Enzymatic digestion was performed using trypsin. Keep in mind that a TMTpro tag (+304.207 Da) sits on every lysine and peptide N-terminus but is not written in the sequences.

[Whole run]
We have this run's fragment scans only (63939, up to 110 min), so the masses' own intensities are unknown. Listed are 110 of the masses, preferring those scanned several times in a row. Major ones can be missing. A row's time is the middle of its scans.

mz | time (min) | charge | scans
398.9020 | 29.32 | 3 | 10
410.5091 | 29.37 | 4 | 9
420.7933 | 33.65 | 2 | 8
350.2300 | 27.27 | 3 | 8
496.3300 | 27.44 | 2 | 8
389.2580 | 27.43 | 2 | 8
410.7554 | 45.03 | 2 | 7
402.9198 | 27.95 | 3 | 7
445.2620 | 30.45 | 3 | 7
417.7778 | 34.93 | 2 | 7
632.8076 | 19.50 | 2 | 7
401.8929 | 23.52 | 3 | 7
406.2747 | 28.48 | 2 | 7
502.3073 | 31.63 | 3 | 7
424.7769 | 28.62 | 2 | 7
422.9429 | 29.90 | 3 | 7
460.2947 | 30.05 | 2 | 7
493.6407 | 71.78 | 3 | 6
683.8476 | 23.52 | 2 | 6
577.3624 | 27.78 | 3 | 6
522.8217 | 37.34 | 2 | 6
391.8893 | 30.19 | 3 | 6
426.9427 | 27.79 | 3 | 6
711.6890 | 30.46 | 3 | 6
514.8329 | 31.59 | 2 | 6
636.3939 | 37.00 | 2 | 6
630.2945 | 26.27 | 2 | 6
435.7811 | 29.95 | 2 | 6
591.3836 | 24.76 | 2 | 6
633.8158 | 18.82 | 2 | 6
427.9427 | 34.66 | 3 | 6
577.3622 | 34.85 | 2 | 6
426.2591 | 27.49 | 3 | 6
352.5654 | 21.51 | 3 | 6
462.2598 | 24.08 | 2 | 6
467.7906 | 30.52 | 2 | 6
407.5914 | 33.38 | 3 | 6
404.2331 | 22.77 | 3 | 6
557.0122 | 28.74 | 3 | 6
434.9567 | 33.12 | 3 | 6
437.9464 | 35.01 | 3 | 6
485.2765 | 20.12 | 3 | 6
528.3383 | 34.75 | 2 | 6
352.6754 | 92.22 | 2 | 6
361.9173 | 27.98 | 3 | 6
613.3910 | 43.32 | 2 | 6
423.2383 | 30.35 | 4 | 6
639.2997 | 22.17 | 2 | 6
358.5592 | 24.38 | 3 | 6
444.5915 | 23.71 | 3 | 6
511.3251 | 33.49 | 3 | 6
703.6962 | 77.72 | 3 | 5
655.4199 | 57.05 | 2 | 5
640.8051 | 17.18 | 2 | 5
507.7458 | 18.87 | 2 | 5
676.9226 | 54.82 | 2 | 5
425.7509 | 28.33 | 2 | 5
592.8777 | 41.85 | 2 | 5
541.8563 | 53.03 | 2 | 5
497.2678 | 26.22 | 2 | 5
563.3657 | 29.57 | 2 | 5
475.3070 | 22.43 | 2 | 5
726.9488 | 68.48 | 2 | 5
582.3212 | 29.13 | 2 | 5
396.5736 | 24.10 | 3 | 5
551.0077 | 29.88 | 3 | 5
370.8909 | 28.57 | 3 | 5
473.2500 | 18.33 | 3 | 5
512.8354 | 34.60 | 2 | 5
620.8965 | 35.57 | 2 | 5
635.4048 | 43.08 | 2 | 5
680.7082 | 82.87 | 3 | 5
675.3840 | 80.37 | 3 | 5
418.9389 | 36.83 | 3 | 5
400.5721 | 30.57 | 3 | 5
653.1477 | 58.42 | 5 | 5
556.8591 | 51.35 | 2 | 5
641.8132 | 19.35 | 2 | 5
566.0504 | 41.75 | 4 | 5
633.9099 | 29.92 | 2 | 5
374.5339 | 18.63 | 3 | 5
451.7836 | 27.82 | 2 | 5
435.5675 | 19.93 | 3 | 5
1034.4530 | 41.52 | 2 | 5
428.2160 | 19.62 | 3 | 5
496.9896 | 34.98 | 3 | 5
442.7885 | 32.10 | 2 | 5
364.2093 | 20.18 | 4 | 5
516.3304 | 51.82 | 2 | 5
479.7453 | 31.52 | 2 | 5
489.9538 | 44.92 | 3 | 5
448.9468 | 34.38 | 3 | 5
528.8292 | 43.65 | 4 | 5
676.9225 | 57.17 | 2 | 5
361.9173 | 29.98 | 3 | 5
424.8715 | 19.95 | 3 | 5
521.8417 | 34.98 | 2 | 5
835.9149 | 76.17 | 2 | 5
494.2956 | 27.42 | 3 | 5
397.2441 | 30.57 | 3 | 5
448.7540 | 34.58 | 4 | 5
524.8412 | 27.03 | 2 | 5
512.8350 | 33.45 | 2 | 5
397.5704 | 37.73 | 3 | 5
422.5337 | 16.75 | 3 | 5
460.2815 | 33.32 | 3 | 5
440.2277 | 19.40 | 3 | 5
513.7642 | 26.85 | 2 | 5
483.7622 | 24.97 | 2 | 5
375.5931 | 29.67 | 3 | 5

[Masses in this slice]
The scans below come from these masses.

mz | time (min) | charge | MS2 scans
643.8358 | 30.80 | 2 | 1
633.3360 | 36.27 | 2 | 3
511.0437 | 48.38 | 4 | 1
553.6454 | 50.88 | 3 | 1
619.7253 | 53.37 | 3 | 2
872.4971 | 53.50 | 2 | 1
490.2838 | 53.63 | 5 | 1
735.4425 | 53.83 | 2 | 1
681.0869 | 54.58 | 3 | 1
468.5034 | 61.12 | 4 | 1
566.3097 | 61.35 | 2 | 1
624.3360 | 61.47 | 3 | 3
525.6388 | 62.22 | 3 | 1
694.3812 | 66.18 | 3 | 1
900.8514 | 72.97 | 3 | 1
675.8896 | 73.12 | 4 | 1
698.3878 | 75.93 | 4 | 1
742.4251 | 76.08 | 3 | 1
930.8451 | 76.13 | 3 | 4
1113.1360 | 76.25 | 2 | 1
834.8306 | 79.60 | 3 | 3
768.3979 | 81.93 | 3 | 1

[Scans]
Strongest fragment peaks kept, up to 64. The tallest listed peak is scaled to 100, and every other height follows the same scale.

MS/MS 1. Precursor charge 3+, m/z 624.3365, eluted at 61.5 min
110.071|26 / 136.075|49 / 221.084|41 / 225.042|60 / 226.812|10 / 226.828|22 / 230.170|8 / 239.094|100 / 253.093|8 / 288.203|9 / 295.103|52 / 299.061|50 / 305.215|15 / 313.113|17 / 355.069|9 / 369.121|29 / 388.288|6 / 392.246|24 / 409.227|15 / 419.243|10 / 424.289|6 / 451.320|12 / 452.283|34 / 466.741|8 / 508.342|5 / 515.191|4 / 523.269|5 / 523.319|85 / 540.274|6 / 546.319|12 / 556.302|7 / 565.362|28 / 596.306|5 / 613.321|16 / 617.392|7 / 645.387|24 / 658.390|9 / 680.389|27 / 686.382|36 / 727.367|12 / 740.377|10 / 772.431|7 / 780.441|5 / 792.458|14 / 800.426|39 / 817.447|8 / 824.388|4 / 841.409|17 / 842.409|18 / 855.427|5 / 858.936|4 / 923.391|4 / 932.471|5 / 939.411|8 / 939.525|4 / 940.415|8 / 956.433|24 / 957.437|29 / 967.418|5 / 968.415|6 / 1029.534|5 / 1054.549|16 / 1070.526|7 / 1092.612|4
Peptide: SPGVFFDHDGGK
Certainty: 99%
Other candidates: none
Peak annotations: y1+ = 451.320, y2+ = 508.342, y3+ = 565.362, y4+ = 680.389, y5+ = 817.447, y5++ = 409.227, y6+ = 932.471, y6++ = 466.741, y7++ = 540.274, y11++ = 740.377, b1+ = 392.246, b3+ = 546.319, b4+ = 645.387, b5+ = 792.458, b6+ = 939.525, b7+ = 1054.549, b8++ = 596.306, y5-NH3+ = 800.426, a4+ = 617.392, int FDHD = 515.191, H immonium = 110.071, whole tag = 305.215

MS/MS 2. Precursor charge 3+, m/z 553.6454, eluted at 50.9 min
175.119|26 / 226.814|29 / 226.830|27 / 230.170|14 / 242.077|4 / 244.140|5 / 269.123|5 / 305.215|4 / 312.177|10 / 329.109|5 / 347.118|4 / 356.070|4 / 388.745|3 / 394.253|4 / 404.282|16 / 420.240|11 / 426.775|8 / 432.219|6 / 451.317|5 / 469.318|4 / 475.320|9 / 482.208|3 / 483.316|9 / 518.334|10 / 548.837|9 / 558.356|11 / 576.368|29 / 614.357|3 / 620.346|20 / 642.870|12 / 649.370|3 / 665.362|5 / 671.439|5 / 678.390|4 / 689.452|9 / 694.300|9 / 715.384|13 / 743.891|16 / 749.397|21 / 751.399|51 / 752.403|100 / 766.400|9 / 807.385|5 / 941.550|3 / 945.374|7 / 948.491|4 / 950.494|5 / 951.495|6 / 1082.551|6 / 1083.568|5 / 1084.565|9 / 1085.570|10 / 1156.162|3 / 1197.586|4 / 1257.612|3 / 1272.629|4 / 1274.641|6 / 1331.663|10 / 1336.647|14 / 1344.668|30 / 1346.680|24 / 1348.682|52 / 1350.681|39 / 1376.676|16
Peptide: DKIMMGAER
Certainty: 90%
Other candidates: none
Peak annotations: y1+ = 175.119, y4+ = 432.219, y6+ = 694.300, y7+ = 807.385, y8++ = 620.346, b1+ = 420.240, b2++ = 426.775, b3++ = 483.316, b4++ = 548.837, b5++ = 614.357, b6++ = 642.870, b7++ = 678.390, whole tag = 305.215

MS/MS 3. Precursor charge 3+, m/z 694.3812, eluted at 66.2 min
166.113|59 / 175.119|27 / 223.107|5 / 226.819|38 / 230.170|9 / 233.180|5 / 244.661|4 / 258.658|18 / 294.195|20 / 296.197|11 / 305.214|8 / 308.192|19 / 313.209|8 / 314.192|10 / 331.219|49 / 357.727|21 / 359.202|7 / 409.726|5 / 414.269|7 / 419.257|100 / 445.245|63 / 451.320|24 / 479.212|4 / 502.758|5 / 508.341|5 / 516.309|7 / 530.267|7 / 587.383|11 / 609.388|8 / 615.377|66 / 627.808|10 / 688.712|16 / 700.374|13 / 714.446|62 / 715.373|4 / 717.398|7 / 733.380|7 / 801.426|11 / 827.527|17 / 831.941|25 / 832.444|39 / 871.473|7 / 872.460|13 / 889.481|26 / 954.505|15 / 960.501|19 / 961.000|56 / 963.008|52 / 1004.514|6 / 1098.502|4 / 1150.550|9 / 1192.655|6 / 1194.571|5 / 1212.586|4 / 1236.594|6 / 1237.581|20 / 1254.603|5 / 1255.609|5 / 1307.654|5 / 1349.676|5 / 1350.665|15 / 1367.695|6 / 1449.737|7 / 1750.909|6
Peptide: NPVVLSYDATGLTDRR
Certainty: 99%
Other candidates: none
Peak annotations: y1+ = 175.119, y2+ = 331.219, y2++ = 166.113, y6+ = 717.398, y6++ = 359.202, y7++ = 409.726, y8+ = 889.481, y8++ = 445.245, y9+ = 1004.514, y9++ = 502.758, y11+ = 1254.603, y11++ = 627.808, y12+ = 1367.695, y15++ = 831.941, b1+ = 419.257, b2+ = 516.309, b3+ = 615.377, b4+ = 714.446, b5+ = 827.527, b8+ = 1192.655, b14+ = 1750.909, y2-H2O+ = 313.209, y2-NH3+ = 314.192, y4-NH3+ = 530.267, y6-NH3+ = 700.374, y7-NH3+ = 801.426, y8-H2O+ = 871.473, y8-NH3+ = 872.460, y10-NH3+ = 1150.550, y11-H2O+ = 1236.594, y11-NH3+ = 1237.581, y12-H2O+ = 1349.676, y12-NH3+ = 1350.665, y13-NH3+ = 1449.737, a3+ = 587.383, int PVV = 296.197, int LSYD = 479.212, whole tag = 305.214, y15++ iso1 = 832.444, y11+ iso1 = 1255.609

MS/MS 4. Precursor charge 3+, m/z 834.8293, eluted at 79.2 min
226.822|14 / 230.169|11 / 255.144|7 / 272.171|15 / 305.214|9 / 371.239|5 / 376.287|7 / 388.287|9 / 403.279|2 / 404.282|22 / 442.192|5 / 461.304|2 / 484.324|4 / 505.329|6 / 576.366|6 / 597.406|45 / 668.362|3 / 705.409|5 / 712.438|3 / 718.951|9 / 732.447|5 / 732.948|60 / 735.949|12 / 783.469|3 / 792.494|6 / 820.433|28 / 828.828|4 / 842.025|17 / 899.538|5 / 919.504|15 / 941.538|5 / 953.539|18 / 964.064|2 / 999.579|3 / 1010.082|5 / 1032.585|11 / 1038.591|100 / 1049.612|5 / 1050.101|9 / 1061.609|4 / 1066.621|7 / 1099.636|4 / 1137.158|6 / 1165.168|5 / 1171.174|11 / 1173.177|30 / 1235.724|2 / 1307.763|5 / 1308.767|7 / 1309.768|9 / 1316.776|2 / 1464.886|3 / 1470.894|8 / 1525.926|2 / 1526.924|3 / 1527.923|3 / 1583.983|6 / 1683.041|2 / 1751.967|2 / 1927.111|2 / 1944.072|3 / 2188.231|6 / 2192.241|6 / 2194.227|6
Peptide: VTAEDVLKPGTADILVPR
Certainty: 99%
Other candidates: none
Peak annotations: y2+ = 272.171, y3+ = 371.239, y4+ = 484.324, y5+ = 597.406, y6+ = 712.438, y7+ = 783.469, y9+ = 941.538, y10+ = 1038.591, y11+ = 1470.894, y11++ = 735.949, y12+ = 1583.983, y12++ = 792.494, y13+ = 1683.041, y13++ = 842.025, y14++ = 899.538, y15+ = 1927.111, y15++ = 964.064, y16++ = 999.579, y17++ = 1050.101, b1+ = 404.282, b2+ = 505.329, b3+ = 576.366, b4+ = 705.409, b5+ = 820.433, b6+ = 919.504, b7+ = 1032.585, b8+ = 1464.886, b8++ = 732.948, b13++ = 953.539, b14++ = 1010.082, b15++ = 1066.621, y2-NH3+ = 255.144, a1+ = 376.287, parent-H2O+++ = 828.828, int PGTAD = 442.192, whole tag = 305.214

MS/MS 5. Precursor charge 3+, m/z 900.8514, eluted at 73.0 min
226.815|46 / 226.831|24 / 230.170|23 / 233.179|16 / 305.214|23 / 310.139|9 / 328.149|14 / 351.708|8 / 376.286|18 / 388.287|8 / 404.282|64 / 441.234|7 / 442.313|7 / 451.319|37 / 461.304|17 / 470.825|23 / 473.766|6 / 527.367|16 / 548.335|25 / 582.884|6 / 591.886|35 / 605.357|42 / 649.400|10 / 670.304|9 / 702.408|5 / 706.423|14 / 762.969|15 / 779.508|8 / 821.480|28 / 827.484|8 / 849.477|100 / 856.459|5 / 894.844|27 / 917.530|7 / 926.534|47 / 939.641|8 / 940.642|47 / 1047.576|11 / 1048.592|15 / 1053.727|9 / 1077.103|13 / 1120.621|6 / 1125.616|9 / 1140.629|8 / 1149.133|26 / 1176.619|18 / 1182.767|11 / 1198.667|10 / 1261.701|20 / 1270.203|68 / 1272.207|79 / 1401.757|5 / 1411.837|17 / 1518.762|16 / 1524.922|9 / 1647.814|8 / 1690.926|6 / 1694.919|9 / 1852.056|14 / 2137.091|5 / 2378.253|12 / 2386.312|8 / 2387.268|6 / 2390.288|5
Peptide: VGSGPFPTELNDEIGKK
Certainty: 99%
Other candidates: none
Peak annotations: y1+ = 451.319, y2++ = 442.313, y3+ = 940.642, y3++ = 470.825, y4+ = 1053.727, y4++ = 527.367, y5+ = 1182.767, y5++ = 591.886, y6++ = 649.400, y7+ = 1411.837, y7++ = 706.423, y8+ = 1524.922, y8++ = 762.969, y9++ = 827.484, y11+ = 1852.056, y11++ = 926.534, y13++ = 1048.592, y14++ = 1077.103, y15++ = 1120.621, y16++ = 1149.133, b1+ = 404.282, b2+ = 461.304, b3+ = 548.335, b4+ = 605.357, b5+ = 702.408, b6+ = 849.477, b8+ = 1047.576, b9+ = 1176.619, b12+ = 1518.762, b13+ = 1647.814, b16++ = 1125.616, y5-H2O++ = 582.884, y11-H2O++ = 917.530, y16-NH3++ = 1140.629, a1+ = 376.286, a6+ = 821.480, parent-H2O+++ = 894.844, int PTE-H2O = 310.139, int PTE = 328.149, int PTEL = 441.234, int PTELND = 670.304, whole tag = 305.214

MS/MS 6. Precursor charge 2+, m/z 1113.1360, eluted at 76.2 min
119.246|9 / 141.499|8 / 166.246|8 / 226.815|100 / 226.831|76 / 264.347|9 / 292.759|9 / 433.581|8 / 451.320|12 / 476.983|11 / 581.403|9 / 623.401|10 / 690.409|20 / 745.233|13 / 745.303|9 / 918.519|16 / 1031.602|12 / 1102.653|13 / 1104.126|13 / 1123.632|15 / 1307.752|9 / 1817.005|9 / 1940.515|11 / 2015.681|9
Peptide: GQTVLDLAGGTGDLTAK
Certainty: 90%
Other candidates: none
Peak annotations: y1+ = 451.320, y3+ = 623.401, y9+ = 1123.632, y11+ = 1307.752, b4+ = 690.409, b6+ = 918.519, b7+ = 1031.602, b8+ = 1102.653, parent-H2O++ = 1104.126

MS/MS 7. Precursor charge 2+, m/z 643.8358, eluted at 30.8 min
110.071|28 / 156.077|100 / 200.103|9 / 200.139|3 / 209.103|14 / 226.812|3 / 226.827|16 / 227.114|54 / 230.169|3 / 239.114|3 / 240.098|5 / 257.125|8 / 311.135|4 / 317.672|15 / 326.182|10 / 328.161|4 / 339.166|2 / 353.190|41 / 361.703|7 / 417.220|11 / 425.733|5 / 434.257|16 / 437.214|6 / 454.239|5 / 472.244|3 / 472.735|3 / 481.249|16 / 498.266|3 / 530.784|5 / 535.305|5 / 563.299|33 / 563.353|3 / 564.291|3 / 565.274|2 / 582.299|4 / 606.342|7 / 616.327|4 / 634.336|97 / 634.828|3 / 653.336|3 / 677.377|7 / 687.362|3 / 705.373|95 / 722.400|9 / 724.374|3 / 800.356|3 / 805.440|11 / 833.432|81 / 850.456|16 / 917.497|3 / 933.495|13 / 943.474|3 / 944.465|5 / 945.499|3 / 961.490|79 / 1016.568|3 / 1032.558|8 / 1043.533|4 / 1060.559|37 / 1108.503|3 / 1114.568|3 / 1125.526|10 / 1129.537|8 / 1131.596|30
Peptide: EEAAQQVAH
Certainty: 99%
Other candidates: none
Peak annotations: y1+ = 156.077, y2+ = 227.114, y3+ = 326.182, y4+ = 454.239, y5+ = 582.299, y6+ = 653.336, y7+ = 724.374, b1+ = 434.257, b2+ = 563.299, b3+ = 634.336, b4+ = 705.373, b5+ = 833.432, b6+ = 961.490, b7+ = 1060.559, b8+ = 1131.596, y2-H2O+ = 209.103, y4-NH3+ = 437.214, y5-NH3+ = 565.274, b3-H2O+ = 616.327, b4-H2O+ = 687.362, b6-H2O+ = 943.474, b6-NH3+ = 944.465, b7-NH3+ = 1043.533, b8-NH3+ = 1114.568, a2+ = 535.305, a3+ = 606.342, a4+ = 677.377, a5+ = 805.440, a6+ = 933.495, a7+ = 1032.558, parent-H2O++ = 634.828, int AQ = 200.103, int QQ = 257.125, int AQQ = 328.161, H immonium = 110.071

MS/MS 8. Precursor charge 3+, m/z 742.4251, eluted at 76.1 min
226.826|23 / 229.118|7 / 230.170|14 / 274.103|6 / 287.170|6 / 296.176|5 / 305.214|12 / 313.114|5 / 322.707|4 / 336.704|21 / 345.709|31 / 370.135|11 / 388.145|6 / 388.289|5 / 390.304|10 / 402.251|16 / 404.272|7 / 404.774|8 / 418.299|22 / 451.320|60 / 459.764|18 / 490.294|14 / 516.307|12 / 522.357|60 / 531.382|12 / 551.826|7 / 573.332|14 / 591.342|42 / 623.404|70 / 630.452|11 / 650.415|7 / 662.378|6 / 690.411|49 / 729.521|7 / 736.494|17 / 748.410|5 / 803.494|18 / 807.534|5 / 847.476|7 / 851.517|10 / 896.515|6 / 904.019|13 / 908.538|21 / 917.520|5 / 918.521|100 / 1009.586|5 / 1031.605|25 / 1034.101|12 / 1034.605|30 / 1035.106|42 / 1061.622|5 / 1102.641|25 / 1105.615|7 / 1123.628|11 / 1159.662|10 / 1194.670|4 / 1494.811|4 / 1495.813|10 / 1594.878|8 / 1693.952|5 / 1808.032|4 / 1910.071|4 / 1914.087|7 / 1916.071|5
Same neutral mass as scan 6, at another charge and at about the same time. Recurring here: scan 6's b4+, b6+, b7+, b8+, y1+, y3+ and y9+.
Peptide: GQTVLDLAGGTGDLTAK
Certainty: 99%
Other candidates: none
Peak annotations: y1+ = 451.320, y2+ = 522.357, y3+ = 623.404, y4+ = 736.494, y5+ = 851.517, y6+ = 908.538, y7+ = 1009.586, y9+ = 1123.628, y10+ = 1194.670, b2+ = 490.294, b3+ = 591.342, b4+ = 690.411, b5+ = 803.494, b6+ = 918.521, b7+ = 1031.605, b8+ = 1102.641, b9+ = 1159.662, y9-H2O+ = 1105.615, b3-H2O+ = 573.332, int LD = 229.118, int TGD = 274.103, whole tag = 305.214
Apparently also in the isolation window: IIVVSDEVAADTVRK/3 at m/z 741.78, with b2+ = 531.382, b3+ = 630.452, b4+ = 729.521, y4+ = 807.534, y11+ = 1494.811

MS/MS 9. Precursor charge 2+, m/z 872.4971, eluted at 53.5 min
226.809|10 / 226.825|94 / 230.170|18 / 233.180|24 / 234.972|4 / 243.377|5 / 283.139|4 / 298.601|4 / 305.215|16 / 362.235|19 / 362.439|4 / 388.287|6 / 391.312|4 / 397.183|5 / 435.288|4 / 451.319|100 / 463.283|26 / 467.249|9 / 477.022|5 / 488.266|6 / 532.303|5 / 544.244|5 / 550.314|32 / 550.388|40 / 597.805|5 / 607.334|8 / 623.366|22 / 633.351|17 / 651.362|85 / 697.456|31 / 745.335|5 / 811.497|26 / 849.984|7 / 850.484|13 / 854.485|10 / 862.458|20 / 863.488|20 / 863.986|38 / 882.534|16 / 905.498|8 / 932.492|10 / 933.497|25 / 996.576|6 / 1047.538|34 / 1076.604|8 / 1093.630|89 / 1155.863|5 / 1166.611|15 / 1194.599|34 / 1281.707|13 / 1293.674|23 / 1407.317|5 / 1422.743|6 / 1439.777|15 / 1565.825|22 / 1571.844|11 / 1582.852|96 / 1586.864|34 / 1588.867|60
Peptide: GTSTPNANFVK
Certainty: 99%
Other candidates: none
Peak annotations: y1+ = 451.319, y2+ = 550.388, y3+ = 697.456, y4+ = 811.497, y5+ = 882.534, y6+ = 996.576, y7+ = 1093.630, y9+ = 1281.707, b1+ = 362.235, b2+ = 463.283, b3+ = 550.314, b4+ = 651.362, b6+ = 862.458, b7+ = 933.497, b8+ = 1047.538, b9+ = 1194.599, b10+ = 1293.674, y7-NH3+ = 1076.604, b3-H2O+ = 532.303, b4-H2O+ = 633.351, a2+ = 435.288, a4+ = 623.366, a7+ = 905.498, a9+ = 1166.611, parent-H2O++ = 863.488, parent-NH3++ = 863.986, int PNA = 283.139, int PNAN = 397.183, whole tag = 305.215

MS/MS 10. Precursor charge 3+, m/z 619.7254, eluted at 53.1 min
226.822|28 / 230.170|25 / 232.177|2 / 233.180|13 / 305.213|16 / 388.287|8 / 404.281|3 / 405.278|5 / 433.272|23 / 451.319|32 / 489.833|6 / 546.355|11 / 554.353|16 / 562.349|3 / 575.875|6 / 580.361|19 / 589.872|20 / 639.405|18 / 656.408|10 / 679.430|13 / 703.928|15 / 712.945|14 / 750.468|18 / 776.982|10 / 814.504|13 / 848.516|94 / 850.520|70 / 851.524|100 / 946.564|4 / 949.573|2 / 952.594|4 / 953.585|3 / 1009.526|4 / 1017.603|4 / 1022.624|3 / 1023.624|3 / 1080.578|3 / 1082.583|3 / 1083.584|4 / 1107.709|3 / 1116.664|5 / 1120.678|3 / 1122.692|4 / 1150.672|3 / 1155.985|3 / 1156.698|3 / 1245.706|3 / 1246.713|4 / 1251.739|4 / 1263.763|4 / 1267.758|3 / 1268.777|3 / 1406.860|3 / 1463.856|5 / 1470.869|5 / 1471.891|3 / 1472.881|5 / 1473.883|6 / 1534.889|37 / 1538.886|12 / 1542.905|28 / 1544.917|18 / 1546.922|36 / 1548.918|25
Peptide: QLKEAVEK
Certainty: 99%
Other candidates: none
Peak annotations: y1+ = 451.319, y2+ = 580.361, y3+ = 679.430, y4+ = 750.468, y6++ = 656.408, y7++ = 712.945, b1+ = 433.272, b2+ = 546.355, b3++ = 489.833, b4+ = 1107.709, b4++ = 554.353, b5++ = 589.872, b6++ = 639.405, b7++ = 703.928, y2-H2O+ = 562.349, a1+ = 405.278, whole tag = 305.213

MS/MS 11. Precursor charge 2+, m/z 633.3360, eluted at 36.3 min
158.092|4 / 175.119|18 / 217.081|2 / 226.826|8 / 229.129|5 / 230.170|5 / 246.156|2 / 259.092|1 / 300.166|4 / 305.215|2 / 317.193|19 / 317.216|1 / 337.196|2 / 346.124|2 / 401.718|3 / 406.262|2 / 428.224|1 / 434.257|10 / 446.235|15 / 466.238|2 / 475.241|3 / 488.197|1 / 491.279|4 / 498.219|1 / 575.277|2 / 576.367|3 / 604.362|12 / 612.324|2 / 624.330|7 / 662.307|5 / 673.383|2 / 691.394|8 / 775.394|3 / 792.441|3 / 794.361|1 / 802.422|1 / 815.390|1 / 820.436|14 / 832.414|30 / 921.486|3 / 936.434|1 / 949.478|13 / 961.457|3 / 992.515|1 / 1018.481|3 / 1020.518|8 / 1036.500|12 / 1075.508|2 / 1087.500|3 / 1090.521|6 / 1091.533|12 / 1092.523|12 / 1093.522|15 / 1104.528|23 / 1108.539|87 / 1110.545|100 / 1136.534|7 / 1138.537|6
Peptide: EGLSEEAAR
Certainty: 99%
Other candidates: none
Peak annotations: y1+ = 175.119, y2+ = 246.156, y3+ = 317.193, y4+ = 446.235, y5+ = 575.277, y6+ = 662.307, y7+ = 775.394, y8+ = 832.414, b1+ = 434.257, b2+ = 491.279, b3+ = 604.362, b4+ = 691.394, b5+ = 820.436, b6+ = 949.478, b7+ = 1020.518, y1-NH3+ = 158.092, y2-NH3+ = 229.129, y3-NH3+ = 300.166, y4-H2O+ = 428.224, y8-NH3+ = 815.390, b4-H2O+ = 673.383, b5-H2O+ = 802.422, a1+ = 406.262, a3+ = 576.367, a5+ = 792.441, a6+ = 921.486, a7+ = 992.515, parent-H2O++ = 624.330, int SEE = 346.124, whole tag = 305.215

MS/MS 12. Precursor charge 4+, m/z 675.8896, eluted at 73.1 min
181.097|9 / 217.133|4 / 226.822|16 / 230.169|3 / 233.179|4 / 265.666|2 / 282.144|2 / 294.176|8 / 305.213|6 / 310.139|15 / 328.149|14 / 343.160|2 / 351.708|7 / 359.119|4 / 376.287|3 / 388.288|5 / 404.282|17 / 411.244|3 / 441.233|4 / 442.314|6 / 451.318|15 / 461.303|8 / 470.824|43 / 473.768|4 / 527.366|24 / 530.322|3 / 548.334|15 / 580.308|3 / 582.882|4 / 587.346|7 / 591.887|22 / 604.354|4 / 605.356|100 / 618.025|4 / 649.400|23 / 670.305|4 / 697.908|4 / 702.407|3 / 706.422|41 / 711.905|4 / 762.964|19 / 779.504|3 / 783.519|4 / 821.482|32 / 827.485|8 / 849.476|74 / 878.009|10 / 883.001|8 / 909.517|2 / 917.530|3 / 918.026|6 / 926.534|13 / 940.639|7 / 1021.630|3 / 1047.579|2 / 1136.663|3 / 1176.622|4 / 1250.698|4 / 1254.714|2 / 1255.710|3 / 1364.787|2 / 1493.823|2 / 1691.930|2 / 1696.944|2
The same neutral mass as scan 5, in a different charge state and at about the same time. The peaks in common include that scan's y3++, y4++, y5++, y6++, y7++, y8++, y9++ and y11++.
Peptide: VGSGPFPTELNDEIGKK
Certainty: 99%
Other candidates: none
Peak annotations: y1+ = 451.318, y2++ = 442.314, y3+ = 940.639, y3++ = 470.824, y4++ = 527.366, y5++ = 591.887, y6++ = 649.400, y7++ = 706.422, y8++ = 762.964, y9++ = 827.485, y10++ = 878.009, y11++ = 926.534, y11+++ = 618.025, b1+ = 404.282, b2+ = 461.303, b3+ = 548.334, b4+ = 605.356, b5+ = 702.407, b6+ = 849.476, b8+ = 1047.579, b9+ = 1176.622, y5-H2O++ = 582.882, y7-NH3++ = 697.908, y11-H2O++ = 917.530, y11-NH3++ = 918.026, b3-H2O+ = 530.322, b4-H2O+ = 587.346, a1+ = 376.287, a6+ = 821.482, int PTE-H2O = 310.139, int PTE = 328.149, int LND = 343.160, int NDE = 359.119, int PTEL = 441.233, int PTELND = 670.305, whole tag = 305.213

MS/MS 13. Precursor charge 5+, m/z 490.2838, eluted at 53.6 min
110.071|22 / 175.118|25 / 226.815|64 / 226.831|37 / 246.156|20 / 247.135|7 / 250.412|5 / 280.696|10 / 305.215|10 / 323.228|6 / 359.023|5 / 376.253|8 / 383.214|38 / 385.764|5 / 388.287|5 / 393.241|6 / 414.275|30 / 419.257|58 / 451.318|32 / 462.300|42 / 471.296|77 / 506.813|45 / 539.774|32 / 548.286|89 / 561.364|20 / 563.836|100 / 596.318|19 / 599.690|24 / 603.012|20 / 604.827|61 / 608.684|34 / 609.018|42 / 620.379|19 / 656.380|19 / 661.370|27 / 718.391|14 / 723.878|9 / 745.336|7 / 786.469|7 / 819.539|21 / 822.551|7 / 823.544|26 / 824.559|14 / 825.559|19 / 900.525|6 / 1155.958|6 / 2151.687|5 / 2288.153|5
Peptide: RVPLGNANLIGREELQHAR
Certainty: 99%
Other candidates: none
Peak annotations: y1+ = 175.118, y2+ = 246.156, y3+ = 383.214, y9++ = 548.286, y10++ = 604.827, y11++ = 661.370, y12++ = 718.391, b2++ = 280.696, b4++ = 385.764, b5++ = 414.275, b6++ = 471.296, b7++ = 506.813, b8++ = 563.836, b9++ = 620.379, b14+++ = 608.684, y9-NH3++ = 539.774, y10-NH3++ = 596.318, H immonium = 110.071, whole tag = 305.215, b14+++ iso1 = 609.018

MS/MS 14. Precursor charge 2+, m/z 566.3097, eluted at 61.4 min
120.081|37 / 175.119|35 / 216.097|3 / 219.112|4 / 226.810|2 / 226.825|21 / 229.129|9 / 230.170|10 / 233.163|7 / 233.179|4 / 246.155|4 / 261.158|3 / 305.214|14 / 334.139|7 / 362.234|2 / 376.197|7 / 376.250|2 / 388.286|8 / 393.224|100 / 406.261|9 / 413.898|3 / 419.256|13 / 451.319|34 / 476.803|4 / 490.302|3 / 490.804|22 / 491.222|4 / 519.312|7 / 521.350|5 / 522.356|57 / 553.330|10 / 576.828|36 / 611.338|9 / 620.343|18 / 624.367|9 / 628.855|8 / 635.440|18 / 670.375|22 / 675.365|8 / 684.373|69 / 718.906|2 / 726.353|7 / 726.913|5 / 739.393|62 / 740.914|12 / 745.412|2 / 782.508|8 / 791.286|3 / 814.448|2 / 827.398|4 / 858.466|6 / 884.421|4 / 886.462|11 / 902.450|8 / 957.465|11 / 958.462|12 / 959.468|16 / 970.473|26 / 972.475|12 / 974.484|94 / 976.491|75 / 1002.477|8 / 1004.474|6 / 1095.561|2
Peptide: TFADFAR
Certainty: 98%
Other candidates: none
Peak annotations: y1+ = 175.119, y2+ = 246.155, y3+ = 393.224, y6+ = 726.353, b1+ = 406.261, b2+ = 553.330, b3+ = 624.367, b4+ = 739.393, b5+ = 886.462, y2-NH3+ = 229.129, y3-NH3+ = 376.197, y4-NH3+ = 491.222, a5+ = 858.466, int FAD = 334.139, F immonium = 120.081, whole tag = 305.214

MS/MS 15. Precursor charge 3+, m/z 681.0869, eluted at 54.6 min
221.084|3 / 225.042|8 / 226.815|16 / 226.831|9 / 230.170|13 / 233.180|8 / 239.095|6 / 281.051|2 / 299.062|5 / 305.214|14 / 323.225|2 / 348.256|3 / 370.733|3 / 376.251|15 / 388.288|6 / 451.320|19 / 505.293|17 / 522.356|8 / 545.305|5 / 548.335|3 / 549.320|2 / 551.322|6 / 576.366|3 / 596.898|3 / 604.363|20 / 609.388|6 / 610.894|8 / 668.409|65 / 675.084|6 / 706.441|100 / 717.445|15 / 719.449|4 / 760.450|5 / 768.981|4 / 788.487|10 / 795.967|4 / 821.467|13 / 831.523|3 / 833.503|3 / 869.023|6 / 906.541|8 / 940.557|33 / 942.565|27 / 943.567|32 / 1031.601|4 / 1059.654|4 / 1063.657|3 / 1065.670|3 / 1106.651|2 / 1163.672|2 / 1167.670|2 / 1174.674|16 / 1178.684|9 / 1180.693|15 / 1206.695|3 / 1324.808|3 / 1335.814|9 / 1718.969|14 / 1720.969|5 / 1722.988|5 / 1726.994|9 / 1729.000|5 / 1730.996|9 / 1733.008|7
Peptide: AEVLAKDPSAK
Certainty: 99%
Other candidates: none
Peak annotations: y1+ = 451.320, y2+ = 522.356, y3+ = 609.388, y4+ = 706.441, y5+ = 821.467, y7+ = 1324.808, y8++ = 719.449, y9++ = 768.981, y10++ = 833.503, b1+ = 376.251, b2+ = 505.293, b3+ = 604.363, b4+ = 717.445, b5+ = 788.487, b6++ = 610.894, b7+ = 1335.814, b7++ = 668.409, b9++ = 760.450, b10++ = 795.967, a1+ = 348.256, a3+ = 576.366, parent-H2O+++ = 675.084, int KD = 548.335, whole tag = 305.214

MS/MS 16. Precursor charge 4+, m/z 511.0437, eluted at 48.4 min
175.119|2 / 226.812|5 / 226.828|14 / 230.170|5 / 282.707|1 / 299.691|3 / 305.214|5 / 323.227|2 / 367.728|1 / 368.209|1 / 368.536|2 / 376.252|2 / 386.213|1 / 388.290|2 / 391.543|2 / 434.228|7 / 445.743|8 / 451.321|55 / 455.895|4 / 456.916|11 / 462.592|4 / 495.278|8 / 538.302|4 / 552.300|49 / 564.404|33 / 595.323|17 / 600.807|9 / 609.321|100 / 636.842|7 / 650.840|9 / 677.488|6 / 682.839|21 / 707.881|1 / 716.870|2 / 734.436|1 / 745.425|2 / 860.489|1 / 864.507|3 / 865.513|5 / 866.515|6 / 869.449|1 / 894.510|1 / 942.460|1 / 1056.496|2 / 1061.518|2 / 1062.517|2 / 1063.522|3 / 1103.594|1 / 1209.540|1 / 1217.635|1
Peptide: HRYEVNNM[Oxidation]LLK
Certainty: 99%
Other candidates: none
Peak annotations: y1+ = 451.321, y2+ = 564.404, y2++ = 282.707, y3+ = 677.488, b2++ = 299.691, b4++ = 445.743, b5++ = 495.278, b6+ = 1103.594, b6++ = 552.300, b6+++ = 368.536, b7+ = 1217.635, b7++ = 609.321, b8++ = 682.839, b7-NH3++ = 600.807, whole tag = 305.214

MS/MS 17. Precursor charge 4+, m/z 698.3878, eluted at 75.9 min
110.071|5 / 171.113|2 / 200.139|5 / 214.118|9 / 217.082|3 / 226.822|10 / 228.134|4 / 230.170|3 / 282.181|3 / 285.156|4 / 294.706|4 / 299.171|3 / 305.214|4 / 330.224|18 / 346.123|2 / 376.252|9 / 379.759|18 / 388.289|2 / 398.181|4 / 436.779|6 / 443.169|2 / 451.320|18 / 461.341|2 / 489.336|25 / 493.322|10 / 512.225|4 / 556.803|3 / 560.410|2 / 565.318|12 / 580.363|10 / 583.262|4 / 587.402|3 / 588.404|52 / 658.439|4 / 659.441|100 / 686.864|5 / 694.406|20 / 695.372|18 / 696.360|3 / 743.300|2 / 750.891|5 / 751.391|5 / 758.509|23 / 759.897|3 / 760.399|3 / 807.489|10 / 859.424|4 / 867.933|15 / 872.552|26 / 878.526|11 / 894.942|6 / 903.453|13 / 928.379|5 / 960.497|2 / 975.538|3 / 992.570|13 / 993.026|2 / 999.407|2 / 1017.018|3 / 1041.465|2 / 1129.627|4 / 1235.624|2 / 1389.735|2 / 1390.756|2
Peptide: ALVAVNLASEEPYHNALNEK
Certainty: 99%
Other candidates: none
Peak annotations: y1+ = 451.320, y2+ = 580.363, y3+ = 694.406, y4+ = 807.489, y5+ = 878.526, y6+ = 992.570, y7+ = 1129.627, y7++ = 565.318, y9+ = 1389.735, y9++ = 695.372, y10++ = 759.897, y12++ = 867.933, y13++ = 903.453, y15++ = 1017.018, b1+ = 376.252, b2+ = 489.336, b3+ = 588.404, b4+ = 659.441, b5+ = 758.509, b6+ = 872.552, y6-NH3+ = 975.538, y7-NH3++ = 556.803, y9-NH3++ = 686.864, y10-H2O++ = 750.891, y10-NH3++ = 751.391, y12-NH3++ = 859.424, y13-NH3++ = 894.942, a2+ = 461.341, a3+ = 560.410, int VA = 171.113, int NL-CO = 200.139, int VN = 214.118, int SE = 217.082, int NL = 228.134, int AVN = 285.156, int NLA = 299.171, int SEE = 346.123, int PYH = 398.181, int PYHN = 512.225, int PYHNA = 583.262, H immonium = 110.071, whole tag = 305.214, y10++ iso1 = 760.399

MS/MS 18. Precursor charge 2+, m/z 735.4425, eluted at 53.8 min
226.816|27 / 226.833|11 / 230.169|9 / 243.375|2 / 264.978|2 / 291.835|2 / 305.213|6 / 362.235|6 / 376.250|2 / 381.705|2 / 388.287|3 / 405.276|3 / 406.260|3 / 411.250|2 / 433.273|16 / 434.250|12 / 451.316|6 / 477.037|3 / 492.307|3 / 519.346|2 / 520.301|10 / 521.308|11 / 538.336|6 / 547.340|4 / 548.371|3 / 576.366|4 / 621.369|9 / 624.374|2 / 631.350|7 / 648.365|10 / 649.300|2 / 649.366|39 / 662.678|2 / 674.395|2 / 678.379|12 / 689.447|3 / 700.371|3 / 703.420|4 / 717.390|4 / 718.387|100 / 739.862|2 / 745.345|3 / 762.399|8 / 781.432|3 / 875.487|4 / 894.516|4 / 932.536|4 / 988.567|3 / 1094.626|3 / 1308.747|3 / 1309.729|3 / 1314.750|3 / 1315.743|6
Peptide: ASIINESK
Certainty: 90%
Other candidates: none
Peak annotations: y1+ = 451.316, y4+ = 781.432, y5+ = 894.516, y7+ = 1094.626, b1+ = 376.250, b3+ = 576.366, b4+ = 689.447, b6+ = 932.536, a3+ = 548.371, whole tag = 305.213

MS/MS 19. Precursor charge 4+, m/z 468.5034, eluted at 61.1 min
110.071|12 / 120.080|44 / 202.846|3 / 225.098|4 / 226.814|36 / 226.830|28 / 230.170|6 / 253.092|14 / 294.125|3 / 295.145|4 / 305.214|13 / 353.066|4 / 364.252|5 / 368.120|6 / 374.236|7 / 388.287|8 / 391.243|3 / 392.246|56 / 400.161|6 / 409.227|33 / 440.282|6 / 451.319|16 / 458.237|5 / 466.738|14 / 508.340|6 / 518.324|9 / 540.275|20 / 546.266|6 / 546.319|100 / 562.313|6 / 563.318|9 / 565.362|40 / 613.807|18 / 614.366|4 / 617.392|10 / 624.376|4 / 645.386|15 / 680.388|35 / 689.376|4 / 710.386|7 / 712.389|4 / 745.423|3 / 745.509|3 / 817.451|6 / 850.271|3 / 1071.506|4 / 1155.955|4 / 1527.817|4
The same neutral mass as scan 1, at another charge and at about the same time. The peaks in common include that scan's y1+, y2+, y3+, y4+, y5+, y5++, y6++ and y7++.
Peptide: SPGVFFDHDGGK
Certainty: 99%
Other candidates: none
Peak annotations: y1+ = 451.319, y2+ = 508.340, y3+ = 565.362, y4+ = 680.388, y5+ = 817.451, y5++ = 409.227, y6++ = 466.738, y7++ = 540.275, y8++ = 613.807, b1+ = 392.246, b3+ = 546.319, b4+ = 645.386, a1+ = 364.252, a3+ = 518.324, a4+ = 617.392, int DH-CO = 225.098, int DH = 253.092, int FF = 295.145, int DHD = 368.120, int FDH = 400.161, H immonium = 110.071, F immonium = 120.080, whole tag = 305.214

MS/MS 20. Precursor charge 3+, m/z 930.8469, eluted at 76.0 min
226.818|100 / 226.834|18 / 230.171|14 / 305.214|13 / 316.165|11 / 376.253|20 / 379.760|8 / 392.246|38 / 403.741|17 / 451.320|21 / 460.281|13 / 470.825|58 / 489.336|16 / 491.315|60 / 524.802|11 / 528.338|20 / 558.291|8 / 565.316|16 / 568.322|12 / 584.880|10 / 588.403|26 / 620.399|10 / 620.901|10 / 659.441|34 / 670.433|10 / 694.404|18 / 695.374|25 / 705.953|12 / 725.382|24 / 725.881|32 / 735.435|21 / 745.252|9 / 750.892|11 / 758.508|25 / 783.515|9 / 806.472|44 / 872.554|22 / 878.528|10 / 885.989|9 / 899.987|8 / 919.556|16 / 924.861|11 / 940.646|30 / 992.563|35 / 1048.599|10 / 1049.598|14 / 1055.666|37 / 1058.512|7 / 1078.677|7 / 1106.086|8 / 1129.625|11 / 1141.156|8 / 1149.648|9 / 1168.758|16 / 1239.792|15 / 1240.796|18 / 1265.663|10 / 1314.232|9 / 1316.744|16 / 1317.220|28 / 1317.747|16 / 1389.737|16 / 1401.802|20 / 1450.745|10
The same neutral mass as scan 17, in a different charge state and at about the same time. Shared peaks include that scan's y1+, y3+, y5+, y6+, y7+, y7++, y9+ and y9++.
Peptide: ALVAVNLASEEPYHNALNEK
Certainty: 99%
Other candidates: none
Peak annotations: y1+ = 451.320, y3+ = 694.404, y5+ = 878.528, y6+ = 992.563, y7+ = 1129.625, y7++ = 565.316, y9+ = 1389.737, y9++ = 695.374, b1+ = 376.253, b2+ = 489.336, b3+ = 588.403, b4+ = 659.441, b5+ = 758.508, b6+ = 872.554, b11+ = 1401.802, b14++ = 899.987, b18++ = 1106.086, y10-H2O++ = 750.892, whole tag = 305.214

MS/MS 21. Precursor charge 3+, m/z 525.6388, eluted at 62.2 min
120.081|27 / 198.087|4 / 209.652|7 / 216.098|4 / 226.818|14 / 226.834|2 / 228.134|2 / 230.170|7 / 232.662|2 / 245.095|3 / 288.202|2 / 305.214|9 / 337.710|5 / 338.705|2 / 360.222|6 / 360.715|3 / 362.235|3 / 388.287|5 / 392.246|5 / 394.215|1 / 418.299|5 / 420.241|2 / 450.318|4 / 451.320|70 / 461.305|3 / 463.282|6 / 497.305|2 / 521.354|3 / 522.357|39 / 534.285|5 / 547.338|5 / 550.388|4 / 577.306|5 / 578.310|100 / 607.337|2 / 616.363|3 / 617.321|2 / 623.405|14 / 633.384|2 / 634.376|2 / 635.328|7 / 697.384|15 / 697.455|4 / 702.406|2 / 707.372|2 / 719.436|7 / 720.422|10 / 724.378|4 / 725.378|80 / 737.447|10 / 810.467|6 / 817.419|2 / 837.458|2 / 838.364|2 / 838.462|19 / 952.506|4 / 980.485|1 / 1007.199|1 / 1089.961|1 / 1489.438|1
Peptide: SADFLNTAK
Certainty: 99%
Other candidates: none
Peak annotations: y1+ = 451.320, y2+ = 522.357, y3+ = 623.405, y4+ = 737.447, b1+ = 392.246, b2+ = 463.282, b3+ = 578.310, b4+ = 725.378, b5+ = 838.462, b6+ = 952.506, y4-H2O+ = 719.436, y4-NH3+ = 720.422, y4-H2O++ = 360.222, y4-NH3++ = 360.715, b4-H2O+ = 707.372, a4+ = 697.384, a5+ = 810.467, int NT-H2O = 198.087, int NT = 216.098, int LN = 228.134, F immonium = 120.081, whole tag = 305.214

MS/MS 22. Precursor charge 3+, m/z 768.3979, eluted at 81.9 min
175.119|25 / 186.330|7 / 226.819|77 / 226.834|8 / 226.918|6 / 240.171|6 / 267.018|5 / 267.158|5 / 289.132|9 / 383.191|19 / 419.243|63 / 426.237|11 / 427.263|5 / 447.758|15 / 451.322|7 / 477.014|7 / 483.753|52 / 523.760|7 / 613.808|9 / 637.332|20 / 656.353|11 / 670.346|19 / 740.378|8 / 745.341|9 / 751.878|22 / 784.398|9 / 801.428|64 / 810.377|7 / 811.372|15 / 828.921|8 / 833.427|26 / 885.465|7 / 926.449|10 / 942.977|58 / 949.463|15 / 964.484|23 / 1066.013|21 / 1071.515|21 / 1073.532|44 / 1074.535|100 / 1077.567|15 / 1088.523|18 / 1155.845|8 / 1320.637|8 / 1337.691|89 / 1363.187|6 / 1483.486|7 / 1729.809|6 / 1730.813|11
Peptide: FGEGRDPYLYPGLDIMR
Certainty: 99%
Other candidates: none
Peak annotations: y1+ = 175.119, y3+ = 419.243, y7+ = 801.428, y8+ = 964.484, y9+ = 1077.567, y11+ = 1337.691, y14++ = 833.427, y16++ = 926.449, b5++ = 426.237, b6++ = 483.753, b8++ = 613.808, b9++ = 670.346, b10++ = 751.878, b12++ = 828.921, b13++ = 885.465, b14++ = 942.977, y2-NH3+ = 289.132, y7-NH3+ = 784.398, b6-NH3+ = 949.463, b7-NH3++ = 523.760, int PGLD = 383.191

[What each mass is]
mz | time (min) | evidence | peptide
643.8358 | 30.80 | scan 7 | EEAAQQVAH
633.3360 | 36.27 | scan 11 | EGLSEEAAR
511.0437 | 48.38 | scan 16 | HRYEVNNM[Oxidation]LLK
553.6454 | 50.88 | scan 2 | DKIMMGAER
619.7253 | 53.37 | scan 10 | QLKEAVEK
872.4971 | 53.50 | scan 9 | GTSTPNANFVK
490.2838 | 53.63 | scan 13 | RVPLGNANLIGREELQHAR
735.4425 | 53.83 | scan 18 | ASIINESK
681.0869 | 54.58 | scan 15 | AEVLAKDPSAK
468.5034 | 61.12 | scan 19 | SPGVFFDHDGGK
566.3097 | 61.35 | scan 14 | TFADFAR
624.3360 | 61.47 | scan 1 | SPGVFFDHDGGK
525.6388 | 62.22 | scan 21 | SADFLNTAK
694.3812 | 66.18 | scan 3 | NPVVLSYDATGLTDRR
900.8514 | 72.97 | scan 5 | VGSGPFPTELNDEIGKK
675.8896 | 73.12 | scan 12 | VGSGPFPTELNDEIGKK
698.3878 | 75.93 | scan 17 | ALVAVNLASEEPYHNALNEK
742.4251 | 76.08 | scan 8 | GQTVLDLAGGTGDLTAK
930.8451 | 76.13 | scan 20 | ALVAVNLASEEPYHNALNEK
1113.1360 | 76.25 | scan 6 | GQTVLDLAGGTGDLTAK
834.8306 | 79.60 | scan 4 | VTAEDVLKPGTADILVPR
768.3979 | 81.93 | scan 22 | FGEGRDPYLYPGLDIMR